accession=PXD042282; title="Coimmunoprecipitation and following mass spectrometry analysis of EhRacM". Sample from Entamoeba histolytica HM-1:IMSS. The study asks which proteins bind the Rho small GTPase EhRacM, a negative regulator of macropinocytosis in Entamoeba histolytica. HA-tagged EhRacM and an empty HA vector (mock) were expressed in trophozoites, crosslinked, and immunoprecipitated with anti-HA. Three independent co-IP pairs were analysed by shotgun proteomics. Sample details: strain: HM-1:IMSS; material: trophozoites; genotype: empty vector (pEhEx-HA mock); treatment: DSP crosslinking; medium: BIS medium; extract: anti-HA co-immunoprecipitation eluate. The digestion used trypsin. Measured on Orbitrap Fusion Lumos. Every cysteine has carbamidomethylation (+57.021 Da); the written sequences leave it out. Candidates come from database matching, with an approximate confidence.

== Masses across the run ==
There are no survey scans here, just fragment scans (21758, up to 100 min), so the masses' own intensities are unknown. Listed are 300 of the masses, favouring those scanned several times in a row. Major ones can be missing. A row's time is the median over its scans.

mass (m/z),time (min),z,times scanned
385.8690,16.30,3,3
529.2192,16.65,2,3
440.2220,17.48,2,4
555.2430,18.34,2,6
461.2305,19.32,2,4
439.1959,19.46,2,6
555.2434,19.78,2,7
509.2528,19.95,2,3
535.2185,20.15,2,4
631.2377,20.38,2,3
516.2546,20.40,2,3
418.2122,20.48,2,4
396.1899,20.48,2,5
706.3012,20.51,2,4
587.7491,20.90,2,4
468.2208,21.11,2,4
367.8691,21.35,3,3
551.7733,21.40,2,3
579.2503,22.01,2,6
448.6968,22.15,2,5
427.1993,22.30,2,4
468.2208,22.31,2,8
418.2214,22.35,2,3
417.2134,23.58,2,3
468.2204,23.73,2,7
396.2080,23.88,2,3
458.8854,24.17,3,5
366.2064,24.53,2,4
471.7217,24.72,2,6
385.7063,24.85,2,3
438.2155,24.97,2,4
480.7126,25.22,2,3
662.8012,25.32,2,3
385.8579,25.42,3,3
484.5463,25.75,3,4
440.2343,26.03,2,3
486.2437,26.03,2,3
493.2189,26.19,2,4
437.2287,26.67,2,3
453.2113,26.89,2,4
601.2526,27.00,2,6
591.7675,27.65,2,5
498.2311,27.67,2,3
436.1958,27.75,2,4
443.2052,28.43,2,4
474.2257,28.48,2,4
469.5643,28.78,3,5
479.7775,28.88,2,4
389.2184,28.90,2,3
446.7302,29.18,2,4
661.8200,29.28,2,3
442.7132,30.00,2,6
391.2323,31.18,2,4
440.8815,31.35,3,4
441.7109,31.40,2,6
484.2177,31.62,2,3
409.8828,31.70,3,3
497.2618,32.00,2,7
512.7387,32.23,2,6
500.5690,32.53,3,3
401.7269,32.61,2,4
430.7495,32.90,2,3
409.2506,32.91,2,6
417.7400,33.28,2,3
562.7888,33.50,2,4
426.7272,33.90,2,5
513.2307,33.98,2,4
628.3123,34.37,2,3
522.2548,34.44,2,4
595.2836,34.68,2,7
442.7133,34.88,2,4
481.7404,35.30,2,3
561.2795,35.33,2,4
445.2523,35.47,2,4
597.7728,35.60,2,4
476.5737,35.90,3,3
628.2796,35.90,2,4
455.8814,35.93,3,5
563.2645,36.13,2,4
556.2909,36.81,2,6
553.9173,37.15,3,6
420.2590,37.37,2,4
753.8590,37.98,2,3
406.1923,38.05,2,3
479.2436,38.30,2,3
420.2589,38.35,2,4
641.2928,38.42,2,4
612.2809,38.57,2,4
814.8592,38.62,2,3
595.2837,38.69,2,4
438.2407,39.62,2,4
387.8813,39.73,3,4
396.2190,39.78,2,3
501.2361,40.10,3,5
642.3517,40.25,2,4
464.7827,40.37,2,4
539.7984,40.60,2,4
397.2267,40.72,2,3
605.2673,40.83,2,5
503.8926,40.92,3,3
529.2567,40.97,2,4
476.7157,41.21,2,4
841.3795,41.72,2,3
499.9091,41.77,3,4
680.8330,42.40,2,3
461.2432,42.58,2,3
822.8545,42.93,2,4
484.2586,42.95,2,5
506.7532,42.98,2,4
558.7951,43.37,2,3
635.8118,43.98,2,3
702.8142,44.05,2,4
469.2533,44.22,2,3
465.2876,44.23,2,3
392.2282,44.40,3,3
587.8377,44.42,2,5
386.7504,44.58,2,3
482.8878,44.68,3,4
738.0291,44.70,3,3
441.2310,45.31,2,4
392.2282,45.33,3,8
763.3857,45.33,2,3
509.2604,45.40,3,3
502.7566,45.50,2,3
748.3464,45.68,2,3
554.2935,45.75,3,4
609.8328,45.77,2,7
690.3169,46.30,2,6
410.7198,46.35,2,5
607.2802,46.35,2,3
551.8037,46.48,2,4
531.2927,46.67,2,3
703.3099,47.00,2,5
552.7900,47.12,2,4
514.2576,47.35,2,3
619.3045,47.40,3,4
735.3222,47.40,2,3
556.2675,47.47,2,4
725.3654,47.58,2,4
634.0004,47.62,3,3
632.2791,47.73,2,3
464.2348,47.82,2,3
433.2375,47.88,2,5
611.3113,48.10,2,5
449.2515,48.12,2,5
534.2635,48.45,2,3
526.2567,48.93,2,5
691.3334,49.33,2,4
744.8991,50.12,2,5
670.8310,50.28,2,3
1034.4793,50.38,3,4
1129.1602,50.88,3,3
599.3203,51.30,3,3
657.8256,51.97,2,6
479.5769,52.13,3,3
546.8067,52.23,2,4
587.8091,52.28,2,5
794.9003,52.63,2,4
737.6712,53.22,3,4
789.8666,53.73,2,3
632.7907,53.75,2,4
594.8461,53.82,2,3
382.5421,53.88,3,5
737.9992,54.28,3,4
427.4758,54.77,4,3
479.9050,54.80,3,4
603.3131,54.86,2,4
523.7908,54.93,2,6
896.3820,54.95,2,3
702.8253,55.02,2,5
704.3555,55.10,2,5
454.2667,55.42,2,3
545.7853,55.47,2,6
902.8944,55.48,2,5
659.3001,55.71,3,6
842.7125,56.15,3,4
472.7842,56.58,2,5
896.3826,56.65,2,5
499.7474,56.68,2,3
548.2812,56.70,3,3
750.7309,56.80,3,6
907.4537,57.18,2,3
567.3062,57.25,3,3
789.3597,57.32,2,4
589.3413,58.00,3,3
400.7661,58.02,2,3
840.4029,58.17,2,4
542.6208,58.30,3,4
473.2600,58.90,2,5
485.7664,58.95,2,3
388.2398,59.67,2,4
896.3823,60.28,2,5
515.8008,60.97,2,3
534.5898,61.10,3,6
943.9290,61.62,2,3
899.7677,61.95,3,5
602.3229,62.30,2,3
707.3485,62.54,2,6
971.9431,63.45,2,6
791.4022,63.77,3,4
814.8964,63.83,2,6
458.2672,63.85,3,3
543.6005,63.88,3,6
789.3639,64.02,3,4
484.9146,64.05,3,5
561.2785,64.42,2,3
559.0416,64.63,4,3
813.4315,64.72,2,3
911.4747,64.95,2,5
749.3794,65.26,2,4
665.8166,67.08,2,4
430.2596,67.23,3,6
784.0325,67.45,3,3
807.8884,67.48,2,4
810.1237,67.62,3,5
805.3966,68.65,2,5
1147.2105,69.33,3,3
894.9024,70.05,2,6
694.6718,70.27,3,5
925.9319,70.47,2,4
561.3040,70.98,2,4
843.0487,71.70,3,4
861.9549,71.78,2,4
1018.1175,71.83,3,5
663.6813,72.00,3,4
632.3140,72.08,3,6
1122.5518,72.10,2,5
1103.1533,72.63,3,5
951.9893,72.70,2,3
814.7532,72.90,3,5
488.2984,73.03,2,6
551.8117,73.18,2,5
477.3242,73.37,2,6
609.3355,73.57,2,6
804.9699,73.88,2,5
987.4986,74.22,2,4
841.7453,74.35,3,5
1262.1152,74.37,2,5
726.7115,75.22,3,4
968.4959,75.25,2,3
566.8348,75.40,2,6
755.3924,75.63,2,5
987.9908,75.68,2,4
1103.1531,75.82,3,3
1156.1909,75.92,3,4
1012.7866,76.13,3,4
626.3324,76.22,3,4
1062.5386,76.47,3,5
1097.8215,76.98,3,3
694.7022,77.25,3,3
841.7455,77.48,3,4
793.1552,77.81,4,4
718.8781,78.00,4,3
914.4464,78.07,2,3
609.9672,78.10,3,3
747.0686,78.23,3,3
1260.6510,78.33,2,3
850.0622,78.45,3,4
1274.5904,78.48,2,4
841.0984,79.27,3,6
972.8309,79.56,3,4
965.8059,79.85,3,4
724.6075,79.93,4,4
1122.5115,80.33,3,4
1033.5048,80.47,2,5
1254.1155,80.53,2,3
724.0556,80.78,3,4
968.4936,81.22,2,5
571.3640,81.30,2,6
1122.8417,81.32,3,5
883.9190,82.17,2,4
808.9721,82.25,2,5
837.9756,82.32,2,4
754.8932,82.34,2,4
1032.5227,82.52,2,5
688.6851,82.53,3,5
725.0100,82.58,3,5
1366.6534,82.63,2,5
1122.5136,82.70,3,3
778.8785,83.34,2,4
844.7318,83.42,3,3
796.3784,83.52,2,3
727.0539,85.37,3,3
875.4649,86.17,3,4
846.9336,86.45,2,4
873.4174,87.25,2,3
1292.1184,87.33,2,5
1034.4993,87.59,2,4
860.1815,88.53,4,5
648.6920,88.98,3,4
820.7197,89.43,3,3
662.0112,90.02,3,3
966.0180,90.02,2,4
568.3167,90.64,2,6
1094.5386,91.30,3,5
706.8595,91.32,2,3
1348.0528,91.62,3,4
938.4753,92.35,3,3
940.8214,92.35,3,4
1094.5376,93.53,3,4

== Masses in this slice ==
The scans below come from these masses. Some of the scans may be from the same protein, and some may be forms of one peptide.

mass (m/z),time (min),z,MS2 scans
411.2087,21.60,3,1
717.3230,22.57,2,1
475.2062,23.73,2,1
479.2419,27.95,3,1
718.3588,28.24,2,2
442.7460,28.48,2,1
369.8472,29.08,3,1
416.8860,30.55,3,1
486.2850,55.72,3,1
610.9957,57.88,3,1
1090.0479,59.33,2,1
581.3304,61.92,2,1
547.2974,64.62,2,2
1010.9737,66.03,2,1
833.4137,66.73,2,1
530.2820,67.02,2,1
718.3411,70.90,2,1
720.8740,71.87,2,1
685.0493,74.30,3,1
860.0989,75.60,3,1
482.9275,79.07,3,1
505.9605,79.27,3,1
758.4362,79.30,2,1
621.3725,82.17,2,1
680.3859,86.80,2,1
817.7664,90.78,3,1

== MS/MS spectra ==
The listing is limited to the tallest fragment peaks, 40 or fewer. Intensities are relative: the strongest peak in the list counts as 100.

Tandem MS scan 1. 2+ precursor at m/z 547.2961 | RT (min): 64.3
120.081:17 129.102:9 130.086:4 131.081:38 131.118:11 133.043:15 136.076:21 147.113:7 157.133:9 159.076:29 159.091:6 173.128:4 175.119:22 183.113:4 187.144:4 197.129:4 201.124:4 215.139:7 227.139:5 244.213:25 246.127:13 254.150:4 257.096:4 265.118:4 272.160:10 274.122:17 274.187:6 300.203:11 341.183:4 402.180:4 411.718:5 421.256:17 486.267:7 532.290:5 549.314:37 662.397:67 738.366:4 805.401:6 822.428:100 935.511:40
Interpretation: SALCLQFVR - secure, 99%
Protein: small monomeric GTPase (EHI_198330, C4MA96)
Peak identities: 120.08: imm F, 131.08: a2, 133.04: imm C(cam), 159.08: b2, 175.12: y1, 246.13: int. LC-28, 254.15: b3-18, 272.16: b3, 274.12: int. LC, 274.19: y2, 402.18: int. CLQ, 411.72: y6^2+, 421.26: y3, 532.29: y4-17, 549.31: y4, 662.40: y5, 805.40: y6-17, 822.43: y6, 935.51: y7

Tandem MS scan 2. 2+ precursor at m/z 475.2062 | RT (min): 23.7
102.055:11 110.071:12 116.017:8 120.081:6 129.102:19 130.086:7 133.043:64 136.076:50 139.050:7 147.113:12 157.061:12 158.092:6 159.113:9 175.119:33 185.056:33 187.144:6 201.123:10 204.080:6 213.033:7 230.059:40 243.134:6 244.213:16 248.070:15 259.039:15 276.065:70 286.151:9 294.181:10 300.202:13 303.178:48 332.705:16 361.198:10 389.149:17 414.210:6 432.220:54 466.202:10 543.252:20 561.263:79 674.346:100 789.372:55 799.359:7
Interpretation: CDLEEQR - secure, 99%
Protein: small monomeric GTPase (EHI_198330, C4MA96)
Peak identities: 102.06: imm E, 133.04: a1, 158.09: y1-17, 175.12: y1, 243.13: int. LE, 248.07: a2, 276.07: b2, 286.15: y2-17, 303.18: y2, 389.15: b3, 414.21: y3-18, 432.22: y3, 466.20: prec-18^2+, 543.25: y4-18, 561.26: y4, 674.35: y5, 789.37: y6

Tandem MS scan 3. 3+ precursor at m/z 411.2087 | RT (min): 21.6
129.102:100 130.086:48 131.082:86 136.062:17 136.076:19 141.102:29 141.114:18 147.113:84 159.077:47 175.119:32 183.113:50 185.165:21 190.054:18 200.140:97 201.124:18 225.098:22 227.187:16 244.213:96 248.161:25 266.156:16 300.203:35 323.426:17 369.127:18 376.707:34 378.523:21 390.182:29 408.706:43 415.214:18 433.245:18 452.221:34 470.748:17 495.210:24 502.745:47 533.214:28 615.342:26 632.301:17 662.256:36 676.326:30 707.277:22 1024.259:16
Interpretation: NLTSHM[Oxidation]VNATK - secure, 99%
Protein: Uncharacterized protein (EHI_095180, C4M4T0)
Peak identities: 129.10: y1-18, 130.09: y1-17, 147.11: y1, 200.14: a2, 248.16: y2, 376.71: y7-64^2+, 408.71: y7^2+, 433.25: y4, 452.22: y8^2+, 470.75: y9-64^2+, 502.75: y9^2+, 615.34: y6-64

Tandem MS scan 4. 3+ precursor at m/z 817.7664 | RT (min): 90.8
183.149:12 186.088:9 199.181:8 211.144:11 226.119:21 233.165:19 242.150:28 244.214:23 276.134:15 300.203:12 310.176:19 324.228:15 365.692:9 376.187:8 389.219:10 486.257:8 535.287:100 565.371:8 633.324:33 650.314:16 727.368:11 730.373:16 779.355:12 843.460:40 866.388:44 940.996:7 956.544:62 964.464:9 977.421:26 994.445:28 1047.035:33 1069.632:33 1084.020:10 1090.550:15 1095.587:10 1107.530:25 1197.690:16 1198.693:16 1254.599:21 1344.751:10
Interpretation: KEDLFPLLIQFLQSEDPQYK - secure, 99%
Protein: EF-hand calcium-binding domain containing protein (EHI_148810, B1N2G5)
Peak identities: 183.15: int. PL-28, 211.14: int. PL, 226.12: int. PQ, 242.15: int. IQ, 276.13: int. QF, 310.18: y2, 324.23: int. PLL, 365.69: b6^2+, 376.19: int. DLF, 389.22: int. IQF, 486.26: b4, 535.29: y4, 565.37: int. PLLIQ, 633.32: b5, 650.31: y5, 730.37: b6, 779.36: y6, 843.46: b7, 866.39: y7, 956.54: b8, 977.42: y8-17, 994.45: y8, 1069.63: b9, 1107.53: y9, 1197.69: b10, 1198.69: b10 isotope, 1254.60: y10, 1344.75: b11

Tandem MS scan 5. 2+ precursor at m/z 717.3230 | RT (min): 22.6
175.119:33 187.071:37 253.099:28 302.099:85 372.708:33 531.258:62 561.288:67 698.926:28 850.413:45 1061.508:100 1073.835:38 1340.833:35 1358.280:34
Interpretation: GEDAPNTTSPSTEK - probable, 90%
Protein: small monomeric GTPase (EHI_198330, C4MA96)
Peak identities: 187.07: b2, 302.10: b3, 531.26: y10^2+, 561.29: y5, 850.41: y8, 1061.51: y10

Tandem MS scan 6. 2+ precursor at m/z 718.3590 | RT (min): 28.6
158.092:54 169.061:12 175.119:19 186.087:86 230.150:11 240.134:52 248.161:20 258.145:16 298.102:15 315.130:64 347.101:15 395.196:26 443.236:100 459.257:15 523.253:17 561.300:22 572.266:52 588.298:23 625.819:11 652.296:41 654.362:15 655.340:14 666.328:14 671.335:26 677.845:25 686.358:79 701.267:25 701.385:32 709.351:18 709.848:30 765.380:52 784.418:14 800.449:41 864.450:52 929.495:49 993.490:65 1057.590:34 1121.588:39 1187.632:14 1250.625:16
Interpretation: NAEKEVIEQM[Oxidation]TK - secure, 99%
Protein: Uncharacterized protein (EHI_095180, C4M4T0)
Peak identities: 158.09: a2, 169.06: b2-17, 186.09: b2, 230.15: y2-18, 240.13: int. EK-18, 248.16: y2, 258.15: int. EK, 298.10: b3-17, 315.13: b3, 395.20: y3, 459.26: y4-64, 523.25: y4, 561.30: y9^2+, 572.27: b5, 588.30: y5-64, 625.82: y10^2+, 652.30: y5, 671.34: b6, 686.36: prec-64^2+, 701.39: y6-64, 709.35: prec-18^2+, 709.85: prec-17^2+, 765.38: y6, 784.42: b7, 800.45: y7-64, 864.45: y7, 929.50: y8-64, 993.49: y8, 1057.59: y9-64, 1121.59: y9, 1250.63: y10

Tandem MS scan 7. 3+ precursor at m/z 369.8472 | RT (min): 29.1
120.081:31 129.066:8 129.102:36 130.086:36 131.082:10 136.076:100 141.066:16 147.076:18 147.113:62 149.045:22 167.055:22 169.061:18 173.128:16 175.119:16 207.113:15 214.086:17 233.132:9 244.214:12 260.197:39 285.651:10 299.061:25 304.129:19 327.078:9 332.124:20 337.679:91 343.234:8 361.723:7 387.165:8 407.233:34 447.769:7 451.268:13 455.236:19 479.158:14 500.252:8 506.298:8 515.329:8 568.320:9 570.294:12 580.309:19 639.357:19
Interpretation: SSFM[Oxidation]AIGNHK - probable, 90%
Protein: small monomeric GTPase (EHI_198330, C4MA96)
Peak identities: 120.08: imm F, 129.10: y1-18, 130.09: y1-17, 147.08: a2, 147.11: y1, 304.13: b3-18, 455.24: y4, 568.32: y5, 639.36: y6

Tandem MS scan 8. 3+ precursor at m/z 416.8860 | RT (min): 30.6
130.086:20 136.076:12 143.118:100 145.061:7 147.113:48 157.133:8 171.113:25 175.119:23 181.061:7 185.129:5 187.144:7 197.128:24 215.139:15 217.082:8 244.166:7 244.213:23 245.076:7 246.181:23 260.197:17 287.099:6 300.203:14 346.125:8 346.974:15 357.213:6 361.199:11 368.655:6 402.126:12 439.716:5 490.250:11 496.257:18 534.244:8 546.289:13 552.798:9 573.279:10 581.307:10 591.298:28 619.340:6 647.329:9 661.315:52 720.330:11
Interpretation: SGLLERDETTK - secure, 99%
Protein: EF-hand calcium-binding domain containing protein (EHI_148810, B1N2G5)
Peak identities: 130.09: y1-17, 145.06: b2, 147.11: y1, 439.72: y7^2+, 496.26: y8^2+, 552.80: y9^2+, 581.31: y10^2+

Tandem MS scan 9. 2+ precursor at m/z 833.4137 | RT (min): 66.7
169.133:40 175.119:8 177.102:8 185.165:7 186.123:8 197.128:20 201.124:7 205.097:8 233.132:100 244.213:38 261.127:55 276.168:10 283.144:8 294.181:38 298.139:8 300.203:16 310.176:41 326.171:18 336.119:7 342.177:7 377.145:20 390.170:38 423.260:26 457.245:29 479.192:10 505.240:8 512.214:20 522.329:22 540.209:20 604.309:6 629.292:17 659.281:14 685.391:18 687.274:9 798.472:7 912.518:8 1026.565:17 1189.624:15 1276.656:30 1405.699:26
Interpretation: M[Oxidation]LESYNNLYVIYK - secure, 99%
Protein: Uncharacterized protein (EHI_095180, C4M4T0)
Peak identities: 197.13: b2-64, 233.13: a2, 261.13: b2, 310.18: y2, 326.17: b3-64, 342.18: int. NNL, 390.17: b3, 423.26: y3, 479.19: int. SYNN, 505.24: int. YNNL, 522.33: y4, 685.39: y5, 798.47: y6, 912.52: y7, 1026.57: y8, 1189.62: y9, 1276.66: y10, 1405.70: y11

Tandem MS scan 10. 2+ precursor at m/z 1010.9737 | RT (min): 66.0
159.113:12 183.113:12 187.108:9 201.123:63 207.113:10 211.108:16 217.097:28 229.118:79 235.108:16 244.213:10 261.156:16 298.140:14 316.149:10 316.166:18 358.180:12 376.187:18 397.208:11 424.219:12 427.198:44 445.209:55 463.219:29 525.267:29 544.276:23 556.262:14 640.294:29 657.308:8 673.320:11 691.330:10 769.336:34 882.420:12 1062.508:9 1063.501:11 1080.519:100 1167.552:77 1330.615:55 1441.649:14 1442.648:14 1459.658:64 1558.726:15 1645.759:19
Interpretation: EVFSVEYSPTIEDTYNK - secure, 99%
Protein: small monomeric GTPase (EHI_198330, C4MA96)
Peak identities: 159.11: int. SV-28, 187.11: int. SV, 201.12: a2, 207.11: int. FS-28, 211.11: b2-18, 217.10: int. FS-18, 229.12: b2, 235.11: int. FS, 261.16: y2, 298.14: int. SVE-18, 316.15: int. SVE, 358.18: b3-18, 376.19: b3, 424.22: y3, 445.21: b4-18, 463.22: b4, 525.27: y4, 544.28: b5-18, 556.26: int. PTIED, 640.29: y5, 657.31: int. PTIEDT, 673.32: b6-18, 691.33: b6, 769.34: y6, 882.42: y7, 1062.51: y9-18, 1063.50: y9-17, 1080.52: y9, 1167.55: y10, 1330.62: y11, 1441.65: y12-18, 1442.65: y12-18 isotope, 1459.66: y12, 1558.73: y13, 1645.76: y14

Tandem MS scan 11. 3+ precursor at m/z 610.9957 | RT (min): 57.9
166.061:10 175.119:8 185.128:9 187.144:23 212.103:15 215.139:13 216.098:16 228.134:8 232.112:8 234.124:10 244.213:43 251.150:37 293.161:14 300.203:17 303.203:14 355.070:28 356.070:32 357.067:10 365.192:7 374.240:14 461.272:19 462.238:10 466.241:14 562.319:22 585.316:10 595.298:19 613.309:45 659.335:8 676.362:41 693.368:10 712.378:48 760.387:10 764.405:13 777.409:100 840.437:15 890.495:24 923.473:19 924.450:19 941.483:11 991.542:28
Interpretation: LHNTFVQTLTNTSAGVK - secure, 99%
Protein: Uncharacterized protein (EHI_095180, C4M4T0)
Peak identities: 187.14: int. TL-28, 215.14: int. TL, 216.10: int. NT, 228.13: int. VQ, 251.15: b2, 303.20: y3, 365.19: b3, 374.24: y4, 461.27: y5, 462.24: b8-18^2+, 466.24: b4, 562.32: y6, 585.32: a5, 595.30: b5-18, 613.31: b5, 659.34: y7-17, 676.36: y7, 712.38: b6, 760.39: y8-17, 777.41: y8, 840.44: b7, 890.50: y9, 923.47: b8-18, 924.45: b8-17, 941.48: b8, 991.54: y10

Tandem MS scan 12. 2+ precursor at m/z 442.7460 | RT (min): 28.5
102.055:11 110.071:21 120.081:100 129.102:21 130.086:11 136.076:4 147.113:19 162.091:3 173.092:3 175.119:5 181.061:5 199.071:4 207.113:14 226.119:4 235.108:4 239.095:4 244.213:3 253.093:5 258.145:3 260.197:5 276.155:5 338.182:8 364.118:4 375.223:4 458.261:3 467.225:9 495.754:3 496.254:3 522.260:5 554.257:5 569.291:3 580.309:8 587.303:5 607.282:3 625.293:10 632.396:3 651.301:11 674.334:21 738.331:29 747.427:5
Interpretation: HDTSLALK - secure, 99%
Protein: Uncharacterized protein (EHI_095180, C4M4T0)
Peak identities: 110.07: imm H, 129.10: y1-18, 130.09: y1-17, 147.11: y1, 253.09: b2, 260.20: y2, 554.26: b5, 607.28: b6-18, 625.29: b6, 632.40: y6, 747.43: y7
Further peaks fit a co-eluting peptide: FSEM[Oxidation]VEK (2+, m/z 443.21): 235.11: b2, 276.16: y2, 375.22: y3, 522.26: y4, 651.30: y5, 738.33: y6

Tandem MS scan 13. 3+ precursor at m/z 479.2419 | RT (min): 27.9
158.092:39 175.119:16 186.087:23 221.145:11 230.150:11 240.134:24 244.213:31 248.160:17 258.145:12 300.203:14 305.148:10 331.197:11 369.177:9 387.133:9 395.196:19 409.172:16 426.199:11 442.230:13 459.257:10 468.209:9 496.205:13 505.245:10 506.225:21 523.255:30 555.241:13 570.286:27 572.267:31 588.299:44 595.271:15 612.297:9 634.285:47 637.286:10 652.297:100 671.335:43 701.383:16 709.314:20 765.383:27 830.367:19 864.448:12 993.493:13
Same neutral mass as scan 6, at another charge. Shared peaks include scan 6's b6, y2, y3, y4, y5, y6, y7 and y8.
Interpretation: NAEKEVIEQM[Oxidation]TK - secure, 99%
Protein: Uncharacterized protein (EHI_095180, C4M4T0)
Peak identities: 158.09: a2, 186.09: b2, 230.15: y2-18, 240.13: int. EK-18, 248.16: y2, 258.15: int. EK, 331.20: y3-64, 395.20: y3, 426.20: b4-17, 459.26: y4-64, 505.25: y4-18, 506.23: y4-17, 523.26: y4, 555.24: b5-17, 572.27: b5, 588.30: y5-64, 634.29: y5-18, 652.30: y5, 671.34: b6, 701.38: y6-64, 765.38: y6, 864.45: y7, 993.49: y8

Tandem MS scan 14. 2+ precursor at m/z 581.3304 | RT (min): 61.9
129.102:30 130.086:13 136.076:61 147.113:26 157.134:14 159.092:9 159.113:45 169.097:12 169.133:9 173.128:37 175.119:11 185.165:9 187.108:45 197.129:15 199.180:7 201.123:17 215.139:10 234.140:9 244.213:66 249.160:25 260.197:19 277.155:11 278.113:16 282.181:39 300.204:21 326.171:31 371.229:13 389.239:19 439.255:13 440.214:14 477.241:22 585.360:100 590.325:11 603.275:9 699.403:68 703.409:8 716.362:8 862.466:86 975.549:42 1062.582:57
Interpretation: VSLYNPVELK - secure, 99%
Protein: Signal peptidase complex subunit 2 (EHI_051790, C4LY73)
Peak identities: 129.10: y1-18, 130.09: y1-17, 136.08: imm Y, 147.11: y1, 159.11: a2, 169.10: b2-18, 169.13: int. PV-28, 173.13: int. SL-28, 187.11: b2, 197.13: int. PV, 201.12: int. SL, 249.16: int. LY-28, 260.20: y2, 277.16: int. LY, 278.11: int. YN, 282.18: b3-18, 326.17: int. PVE, 371.23: y3-18, 389.24: y3, 439.26: int. PVEL, 440.21: int. NPVE, 585.36: y5, 699.40: y6, 862.47: y7, 975.55: y8, 1062.58: y9

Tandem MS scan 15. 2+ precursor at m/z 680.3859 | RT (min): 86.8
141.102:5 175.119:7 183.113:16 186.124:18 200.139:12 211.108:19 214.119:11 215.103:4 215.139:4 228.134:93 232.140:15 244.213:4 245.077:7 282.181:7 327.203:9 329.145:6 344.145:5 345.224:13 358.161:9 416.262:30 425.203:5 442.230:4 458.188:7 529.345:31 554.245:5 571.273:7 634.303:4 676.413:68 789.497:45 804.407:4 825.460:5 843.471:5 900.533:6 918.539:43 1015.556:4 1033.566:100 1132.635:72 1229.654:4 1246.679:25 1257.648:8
Interpretation: INVDELFIALGR - secure, 99%
Protein: small monomeric GTPase (EHI_198330, C4MA96)
Peak identities: 175.12: y1, 186.12: int. NV-28, 200.14: a2, 211.11: b2-17, 214.12: int. NV, 215.10: int. VD, 228.13: b2, 232.14: y2, 245.08: int. DE, 327.20: b3, 329.15: int. NVD, 344.15: int. VDE, 345.22: y3, 358.16: int. DEL, 416.26: y4, 425.20: b4-17, 442.23: b4, 458.19: int. NVDE, 529.35: y5, 554.25: b5-17, 571.27: b5, 676.41: y6, 789.50: y7, 900.53: y8-18, 918.54: y8, 1033.57: y9, 1132.64: y10, 1229.65: y11-17, 1246.68: y11

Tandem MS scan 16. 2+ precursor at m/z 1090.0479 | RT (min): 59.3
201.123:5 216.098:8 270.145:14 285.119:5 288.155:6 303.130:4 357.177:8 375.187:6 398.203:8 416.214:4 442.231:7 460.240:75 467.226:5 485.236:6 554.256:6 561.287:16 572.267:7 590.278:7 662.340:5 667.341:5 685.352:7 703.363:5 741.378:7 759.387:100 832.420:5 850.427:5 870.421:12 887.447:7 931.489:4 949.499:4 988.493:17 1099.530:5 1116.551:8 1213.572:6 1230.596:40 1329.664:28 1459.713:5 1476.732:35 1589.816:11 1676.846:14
Interpretation: SSLSQSLFVNQTQPTTPSEK - secure, 99%
Protein: Uncharacterized protein (EHI_095180, C4M4T0)
Peak identities: 201.12: int. SL, 216.10: int. SQ, 270.15: b3-18, 285.12: int. SQS-18, 288.16: b3, 303.13: int. SQS, 357.18: b4-18, 375.19: b4, 416.21: int. SLSQ, 442.23: y4-18, 460.24: y4, 485.24: b5-18, 561.29: y5, 572.27: b6-18, 590.28: b6, 662.34: y6, 685.35: b7-18, 703.36: b7, 741.38: y7-18, 759.39: y7, 832.42: b8-18, 850.43: b8, 870.42: y8-17, 887.45: y8, 931.49: b9-18, 949.50: b9, 988.49: y9, 1099.53: y10-17, 1116.55: y10, 1213.57: y11-17, 1230.60: y11, 1329.66: y12, 1459.71: y13-17, 1476.73: y13, 1589.82: y14, 1676.85: y15

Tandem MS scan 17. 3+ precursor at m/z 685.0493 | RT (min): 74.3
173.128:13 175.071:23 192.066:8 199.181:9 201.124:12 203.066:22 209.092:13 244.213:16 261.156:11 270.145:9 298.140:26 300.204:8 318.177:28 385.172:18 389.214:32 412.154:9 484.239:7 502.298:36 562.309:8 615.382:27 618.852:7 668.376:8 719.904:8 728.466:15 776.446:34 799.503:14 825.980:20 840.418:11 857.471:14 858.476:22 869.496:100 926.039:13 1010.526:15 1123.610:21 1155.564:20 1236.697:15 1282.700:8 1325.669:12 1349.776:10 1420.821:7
Interpretation: DSISVIRPDGDVALILAGNK - secure, 99%
Protein: small monomeric GTPase (EHI_198330, C4MA96)
Peak identities: 173.13: int. SI-28, 175.07: a2, 201.12: int. SI, 203.07: b2, 261.16: y2, 298.14: b3-18, 318.18: y3, 385.17: b4-18, 389.21: y4, 484.24: b5-18, 502.30: y5, 615.38: y6, 719.90: y14^2+, 728.47: y7, 776.45: y15^2+, 799.50: y8, 825.98: y16^2+, 869.50: y17^2+, 926.04: y18^2+, 1155.56: b11, 1282.70: y13, 1325.67: b13

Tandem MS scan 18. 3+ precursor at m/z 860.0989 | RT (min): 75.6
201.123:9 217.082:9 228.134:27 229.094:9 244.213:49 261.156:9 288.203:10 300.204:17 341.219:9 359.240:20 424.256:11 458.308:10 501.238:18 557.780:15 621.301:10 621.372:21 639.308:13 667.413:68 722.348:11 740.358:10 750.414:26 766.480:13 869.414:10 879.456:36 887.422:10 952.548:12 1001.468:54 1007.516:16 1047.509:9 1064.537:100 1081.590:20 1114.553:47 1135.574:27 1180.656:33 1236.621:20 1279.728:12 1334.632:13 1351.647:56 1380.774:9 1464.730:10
Interpretation: VDSHTVTFNLIDTAGQEEYVALR - secure, 99%
Protein: small monomeric GTPase (EHI_198330, C4MA96)
Peak identities: 201.12: int. TV, 217.08: int. DT, 288.20: y2, 359.24: y3, 458.31: y4, 501.24: b9^2+, 557.78: b10^2+, 621.30: b6-18, 621.37: y5, 639.31: b6, 740.36: b7, 750.41: y6, 869.41: b8-18, 879.46: y7, 887.42: b8, 1001.47: b9, 1007.52: y8, 1047.51: y9-17, 1064.54: y9, 1114.55: b10, 1135.57: y10, 1236.62: y11, 1334.63: y12-17, 1351.65: y12, 1464.73: y13
Further peaks fit a co-eluting peptide: LNLTVVEADVPPLVNK (2+, m/z 861.00): 228.13: b2, 261.16: y2, 341.22: b3, 667.41: y6, 766.48: y7, 952.55: y9, 1081.59: y10, 1180.66: y11, 1279.73: y12, 1380.77: y13

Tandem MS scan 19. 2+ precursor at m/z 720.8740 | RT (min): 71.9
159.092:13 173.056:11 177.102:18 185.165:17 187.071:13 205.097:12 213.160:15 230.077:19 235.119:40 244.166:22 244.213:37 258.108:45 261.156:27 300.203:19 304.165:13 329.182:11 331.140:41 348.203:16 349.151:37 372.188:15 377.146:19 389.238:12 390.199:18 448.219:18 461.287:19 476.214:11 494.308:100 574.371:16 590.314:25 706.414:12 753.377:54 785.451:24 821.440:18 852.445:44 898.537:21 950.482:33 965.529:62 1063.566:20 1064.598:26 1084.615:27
Interpretation: GDGFVLVYSIENK - secure, 99%
Protein: small monomeric GTPase (EHI_198330, C4MA96)
Peak identities: 173.06: b2, 230.08: b3, 261.16: y2, 304.17: int. GFV, 349.15: a4, 372.19: y3-18, 377.15: b4, 390.20: y3, 448.22: a5, 476.21: b5, 590.31: y5, 753.38: y6, 852.45: y7, 965.53: y8, 1064.60: y9
Further peaks fit a co-eluting peptide: ESYLEDGFLLEK (2+, m/z 721.86): 389.24: y3, 706.41: y6, 821.44: y7, 950.48: y8, 1063.57: y9

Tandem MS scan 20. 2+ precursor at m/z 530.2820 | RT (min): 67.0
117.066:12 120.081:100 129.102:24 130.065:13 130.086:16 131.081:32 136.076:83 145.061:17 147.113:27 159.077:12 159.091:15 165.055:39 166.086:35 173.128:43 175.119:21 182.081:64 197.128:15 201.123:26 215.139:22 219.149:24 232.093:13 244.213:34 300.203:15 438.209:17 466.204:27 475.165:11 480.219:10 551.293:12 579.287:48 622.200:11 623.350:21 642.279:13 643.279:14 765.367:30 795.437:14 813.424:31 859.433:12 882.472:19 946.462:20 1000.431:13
Interpretation: ISAM[Oxidation]SLFFK - probable, 90%
Protein: Uncharacterized protein (EHI_095180, C4M4T0)
Peak identities: 120.08: imm F, 129.10: y1-18, 130.09: y1-17, 147.11: y1, 173.13: a2, 201.12: b2, 623.35: y5-18, 795.44: y7-64, 859.43: y7, 882.47: y8-64, 946.46: y8

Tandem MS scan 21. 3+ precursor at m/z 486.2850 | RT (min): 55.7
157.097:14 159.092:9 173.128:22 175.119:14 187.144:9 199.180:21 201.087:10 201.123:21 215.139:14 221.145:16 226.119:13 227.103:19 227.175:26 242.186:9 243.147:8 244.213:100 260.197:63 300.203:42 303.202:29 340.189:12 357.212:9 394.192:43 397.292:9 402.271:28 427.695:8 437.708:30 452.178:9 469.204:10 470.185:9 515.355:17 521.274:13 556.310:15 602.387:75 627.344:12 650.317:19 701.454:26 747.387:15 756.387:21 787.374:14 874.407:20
Interpretation: ANKIEAEVSLVGVK - secure, 99%
Protein: Uncharacterized protein (EHI_095180, C4M4T0)
Peak identities: 303.20: y3, 357.21: int. SLVG, 402.27: y4, 515.36: y5, 556.31: b5, 602.39: y6, 627.34: b6, 701.45: y7, 756.39: b7

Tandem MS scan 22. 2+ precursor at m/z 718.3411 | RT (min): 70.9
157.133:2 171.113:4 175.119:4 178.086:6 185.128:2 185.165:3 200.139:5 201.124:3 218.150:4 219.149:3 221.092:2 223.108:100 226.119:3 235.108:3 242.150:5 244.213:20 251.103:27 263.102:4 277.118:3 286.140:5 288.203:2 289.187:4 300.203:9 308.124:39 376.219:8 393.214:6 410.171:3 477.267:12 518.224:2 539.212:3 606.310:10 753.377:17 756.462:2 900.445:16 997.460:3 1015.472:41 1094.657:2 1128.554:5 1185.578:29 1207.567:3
Interpretation: SYGIDFFETSAAK - secure, 99%
Protein: small monomeric GTPase (EHI_198330, C4MA96)
Peak identities: 171.11: int. GI, 200.14: y2-18, 201.12: y2-17, 218.15: y2, 221.09: int. YG, 223.11: a2, 235.11: int. DF-28, 251.10: b2, 263.10: int. DF, 277.12: int. FE, 286.14: int. GID, 289.19: y3, 308.12: b3, 376.22: y4, 410.17: int. DFF, 477.27: y5, 518.22: b5-18, 539.21: int. DFFE, 606.31: y6, 753.38: y7, 900.45: y8, 997.46: y9-18, 1015.47: y9, 1128.55: y10, 1185.58: y11

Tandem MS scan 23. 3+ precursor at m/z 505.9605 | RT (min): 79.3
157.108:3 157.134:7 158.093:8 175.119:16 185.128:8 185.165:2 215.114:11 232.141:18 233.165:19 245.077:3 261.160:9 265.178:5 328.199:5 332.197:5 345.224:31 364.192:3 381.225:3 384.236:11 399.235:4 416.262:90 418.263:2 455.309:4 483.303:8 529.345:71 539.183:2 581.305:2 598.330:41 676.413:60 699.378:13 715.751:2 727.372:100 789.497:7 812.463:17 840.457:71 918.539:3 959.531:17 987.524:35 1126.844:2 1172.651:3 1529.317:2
Against scan 15, the neutral mass is about 156.10 Da heavier. Recurring here: that scan's y1, y2, y3, y4, y5, y6, y7 and y8. Moved by the same mass: scan 15's b2 to 384.24 (b3 here), b3 to 483.30 (b4 here), b4 to 598.33 (b5 here), b5 to 727.37 (b6 here).
Interpretation: RINVDELFIALGR - secure, 99%
Protein: small monomeric GTPase (EHI_198330, C4MA96)
Peak identities: 157.11: y1-18, 157.13: int. IA-28, 158.09: y1-17, 175.12: y1, 185.13: int. IA, 215.11: y2-17, 232.14: y2, 233.17: int. LF-28, 245.08: int. DE, 261.16: int. LF, 265.18: y5^2+, 328.20: y3-17, 332.20: int. FIA, 345.22: y3, 364.19: b6^2+, 384.24: b3, 399.24: y4-17, 416.26: y4, 455.31: a4, 483.30: b4, 529.35: y5, 581.31: b5-17, 598.33: b5, 676.41: y6, 699.38: a6, 727.37: b6, 789.50: y7, 812.46: a7, 840.46: b7, 918.54: y8, 959.53: a8, 987.52: b8

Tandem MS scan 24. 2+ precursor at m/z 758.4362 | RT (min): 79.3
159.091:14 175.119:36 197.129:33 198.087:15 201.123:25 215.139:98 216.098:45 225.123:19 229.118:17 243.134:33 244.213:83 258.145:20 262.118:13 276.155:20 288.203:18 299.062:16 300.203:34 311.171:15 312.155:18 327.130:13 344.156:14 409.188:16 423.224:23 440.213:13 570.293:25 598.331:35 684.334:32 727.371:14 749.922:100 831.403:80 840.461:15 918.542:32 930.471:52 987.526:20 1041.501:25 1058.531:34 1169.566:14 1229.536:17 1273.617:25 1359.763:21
The same neutral mass as scan 23, at another charge and at about the same time. Recurring here: that scan's b5, b6, b7, b8, y1 and y8.
Interpretation: RINVDELFIALGR - secure, 99%
Protein: small monomeric GTPase (EHI_198330, C4MA96)
Peak identities: 175.12: y1, 598.33: b5, 727.37: b6, 749.92: prec-17^2+, 840.46: b7, 918.54: y8, 987.53: b8, 1359.76: y12

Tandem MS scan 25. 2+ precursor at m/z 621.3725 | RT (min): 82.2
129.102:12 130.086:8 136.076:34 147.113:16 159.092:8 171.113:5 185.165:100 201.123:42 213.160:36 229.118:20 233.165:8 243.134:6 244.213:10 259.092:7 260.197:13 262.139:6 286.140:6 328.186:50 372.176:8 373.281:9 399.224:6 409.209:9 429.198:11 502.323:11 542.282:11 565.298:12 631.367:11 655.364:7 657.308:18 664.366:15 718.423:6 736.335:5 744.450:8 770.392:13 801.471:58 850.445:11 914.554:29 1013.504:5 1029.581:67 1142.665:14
Interpretation: VLDLGLEEILK - secure, 99%
Protein: Signal peptidase complex subunit 2 (EHI_051790, C4LY73)
Peak identities: 129.10: y1-18, 130.09: y1-17, 147.11: y1, 171.11: int. LG, 185.17: a2, 213.16: b2, 243.13: int. LE, 259.09: int. EE, 260.20: y2, 286.14: int. DLG, 328.19: b3, 372.18: int. LEE, 373.28: y3, 399.22: int. LDLG, 429.20: int. GLEE, 502.32: y4, 631.37: y5, 744.45: y6, 801.47: y7, 914.55: y8, 1029.58: y9, 1142.67: y10
Further peaks fit a co-eluting peptide: DLYWVGVFDK (2+, m/z 621.31): 229.12: b2, 262.14: y2, 409.21: y3, 565.30: y5, 664.37: y6, 850.45: y7, 1013.50: y8

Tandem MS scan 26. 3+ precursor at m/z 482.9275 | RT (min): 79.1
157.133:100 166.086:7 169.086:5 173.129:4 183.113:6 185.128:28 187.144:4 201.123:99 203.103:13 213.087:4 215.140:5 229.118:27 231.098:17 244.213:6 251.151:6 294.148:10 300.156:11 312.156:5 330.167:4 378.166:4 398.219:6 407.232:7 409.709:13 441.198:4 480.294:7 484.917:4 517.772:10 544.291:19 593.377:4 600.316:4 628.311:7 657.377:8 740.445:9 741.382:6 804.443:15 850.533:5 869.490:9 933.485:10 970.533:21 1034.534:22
Interpretation: ALDITEFLHLM[Oxidation]K - secure, 99%
Protein: EF-hand calcium-binding domain containing protein (EHI_148810, B1N2G5)
Peak identities: 157.13: a2, 185.13: b2, 187.14: int. IT-28, 201.12: int. LD-28, 203.10: int. TE-28, 213.09: int. TE-18, 215.14: int. IT, 229.12: int. LD, 231.10: int. TE, 251.15: int. LH, 294.15: y2, 300.16: b3, 312.16: int. DIT-18, 330.17: int. DIT, 378.17: int. TEF, 398.22: int. FLH, 407.23: y3, 480.29: y4-64, 517.77: y8^2+, 544.29: y4, 593.38: y5-64, 657.38: y5, 740.45: y6-64, 804.44: y6, 869.49: y7-64, 933.49: y7, 970.53: y8-64, 1034.53: y8

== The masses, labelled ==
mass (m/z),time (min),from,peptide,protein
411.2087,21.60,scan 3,NLTSHM[Oxidation]VNATK,Uncharacterized protein (C4M4T0)
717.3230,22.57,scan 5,GEDAPNTTSPSTEK,small monomeric GTPase (C4MA96)
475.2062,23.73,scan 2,CDLEEQR,small monomeric GTPase (C4MA96)
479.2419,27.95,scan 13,NAEKEVIEQM[Oxidation]TK,Uncharacterized protein (C4M4T0)
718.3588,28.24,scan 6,NAEKEVIEQM[Oxidation]TK,Uncharacterized protein (C4M4T0)
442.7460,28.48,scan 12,HDTSLALK,Uncharacterized protein (C4M4T0)
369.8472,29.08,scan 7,SSFM[Oxidation]AIGNHK,small monomeric GTPase (C4MA96)
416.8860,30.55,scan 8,SGLLERDETTK,EF-hand calcium-binding domain containing protein (B1N2G5)
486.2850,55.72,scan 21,ANKIEAEVSLVGVK,Uncharacterized protein (C4M4T0)
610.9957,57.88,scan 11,LHNTFVQTLTNTSAGVK,Uncharacterized protein (C4M4T0)
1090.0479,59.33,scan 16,SSLSQSLFVNQTQPTTPSEK,Uncharacterized protein (C4M4T0)
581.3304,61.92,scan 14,VSLYNPVELK,Signal peptidase complex subunit 2 (C4LY73)
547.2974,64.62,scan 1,SALCLQFVR,small monomeric GTPase (C4MA96)
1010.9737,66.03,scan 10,EVFSVEYSPTIEDTYNK,small monomeric GTPase (C4MA96)
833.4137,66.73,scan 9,M[Oxidation]LESYNNLYVIYK,Uncharacterized protein (C4M4T0)
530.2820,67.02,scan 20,ISAM[Oxidation]SLFFK,Uncharacterized protein (C4M4T0)
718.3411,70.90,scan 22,SYGIDFFETSAAK,small monomeric GTPase (C4MA96)
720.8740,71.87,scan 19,GDGFVLVYSIENK,small monomeric GTPase (C4MA96)
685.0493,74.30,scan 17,DSISVIRPDGDVALILAGNK,small monomeric GTPase (C4MA96)
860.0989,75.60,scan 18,VDSHTVTFNLIDTAGQEEYVALR,small monomeric GTPase (C4MA96)
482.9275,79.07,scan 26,ALDITEFLHLM[Oxidation]K,EF-hand calcium-binding domain containing protein (B1N2G5)
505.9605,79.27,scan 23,RINVDELFIALGR,small monomeric GTPase (C4MA96)
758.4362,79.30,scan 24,RINVDELFIALGR,small monomeric GTPase (C4MA96)
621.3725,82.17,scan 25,VLDLGLEEILK,Signal peptidase complex subunit 2 (C4LY73)
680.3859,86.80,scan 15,INVDELFIALGR,small monomeric GTPase (C4MA96)
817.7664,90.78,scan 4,KEDLFPLLIQFLQSEDPQYK,EF-hand calcium-binding domain containing protein (B1N2G5)

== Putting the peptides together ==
- Scans 1, 2, 5, 7, 10, 15, 17, 18, 19, 22, 23 and 24: 11 peptides of small monomeric GTPase (EHI_198330, C4MA96). These scans cover residues 18-43, 47-69, 76-125, 138-163 and 172-185 of its 207 residues.
- Scans 3, 6, 9, 11, 12, 13, 16, 20 and 21: 8 peptides of Uncharacterized protein (EHI_095180, C4M4T0). These scans cover residues 30-38, 68-75, 99-127, 132-145, 178-188 and 208-240 of its 306 residues.
- Scans 4, 8 and 26: 3 peptides of EF-hand calcium-binding domain containing protein (EHI_148810, B1N2G5). These scans cover residues 23-42, 60-71 and 261-271 of its 307 residues.
- Scans 14 and 25: 2 peptides of Signal peptidase complex subunit 2 (EHI_051790, C4LY73). These scans cover residues 11-20 and 22-32 of its 165 residues.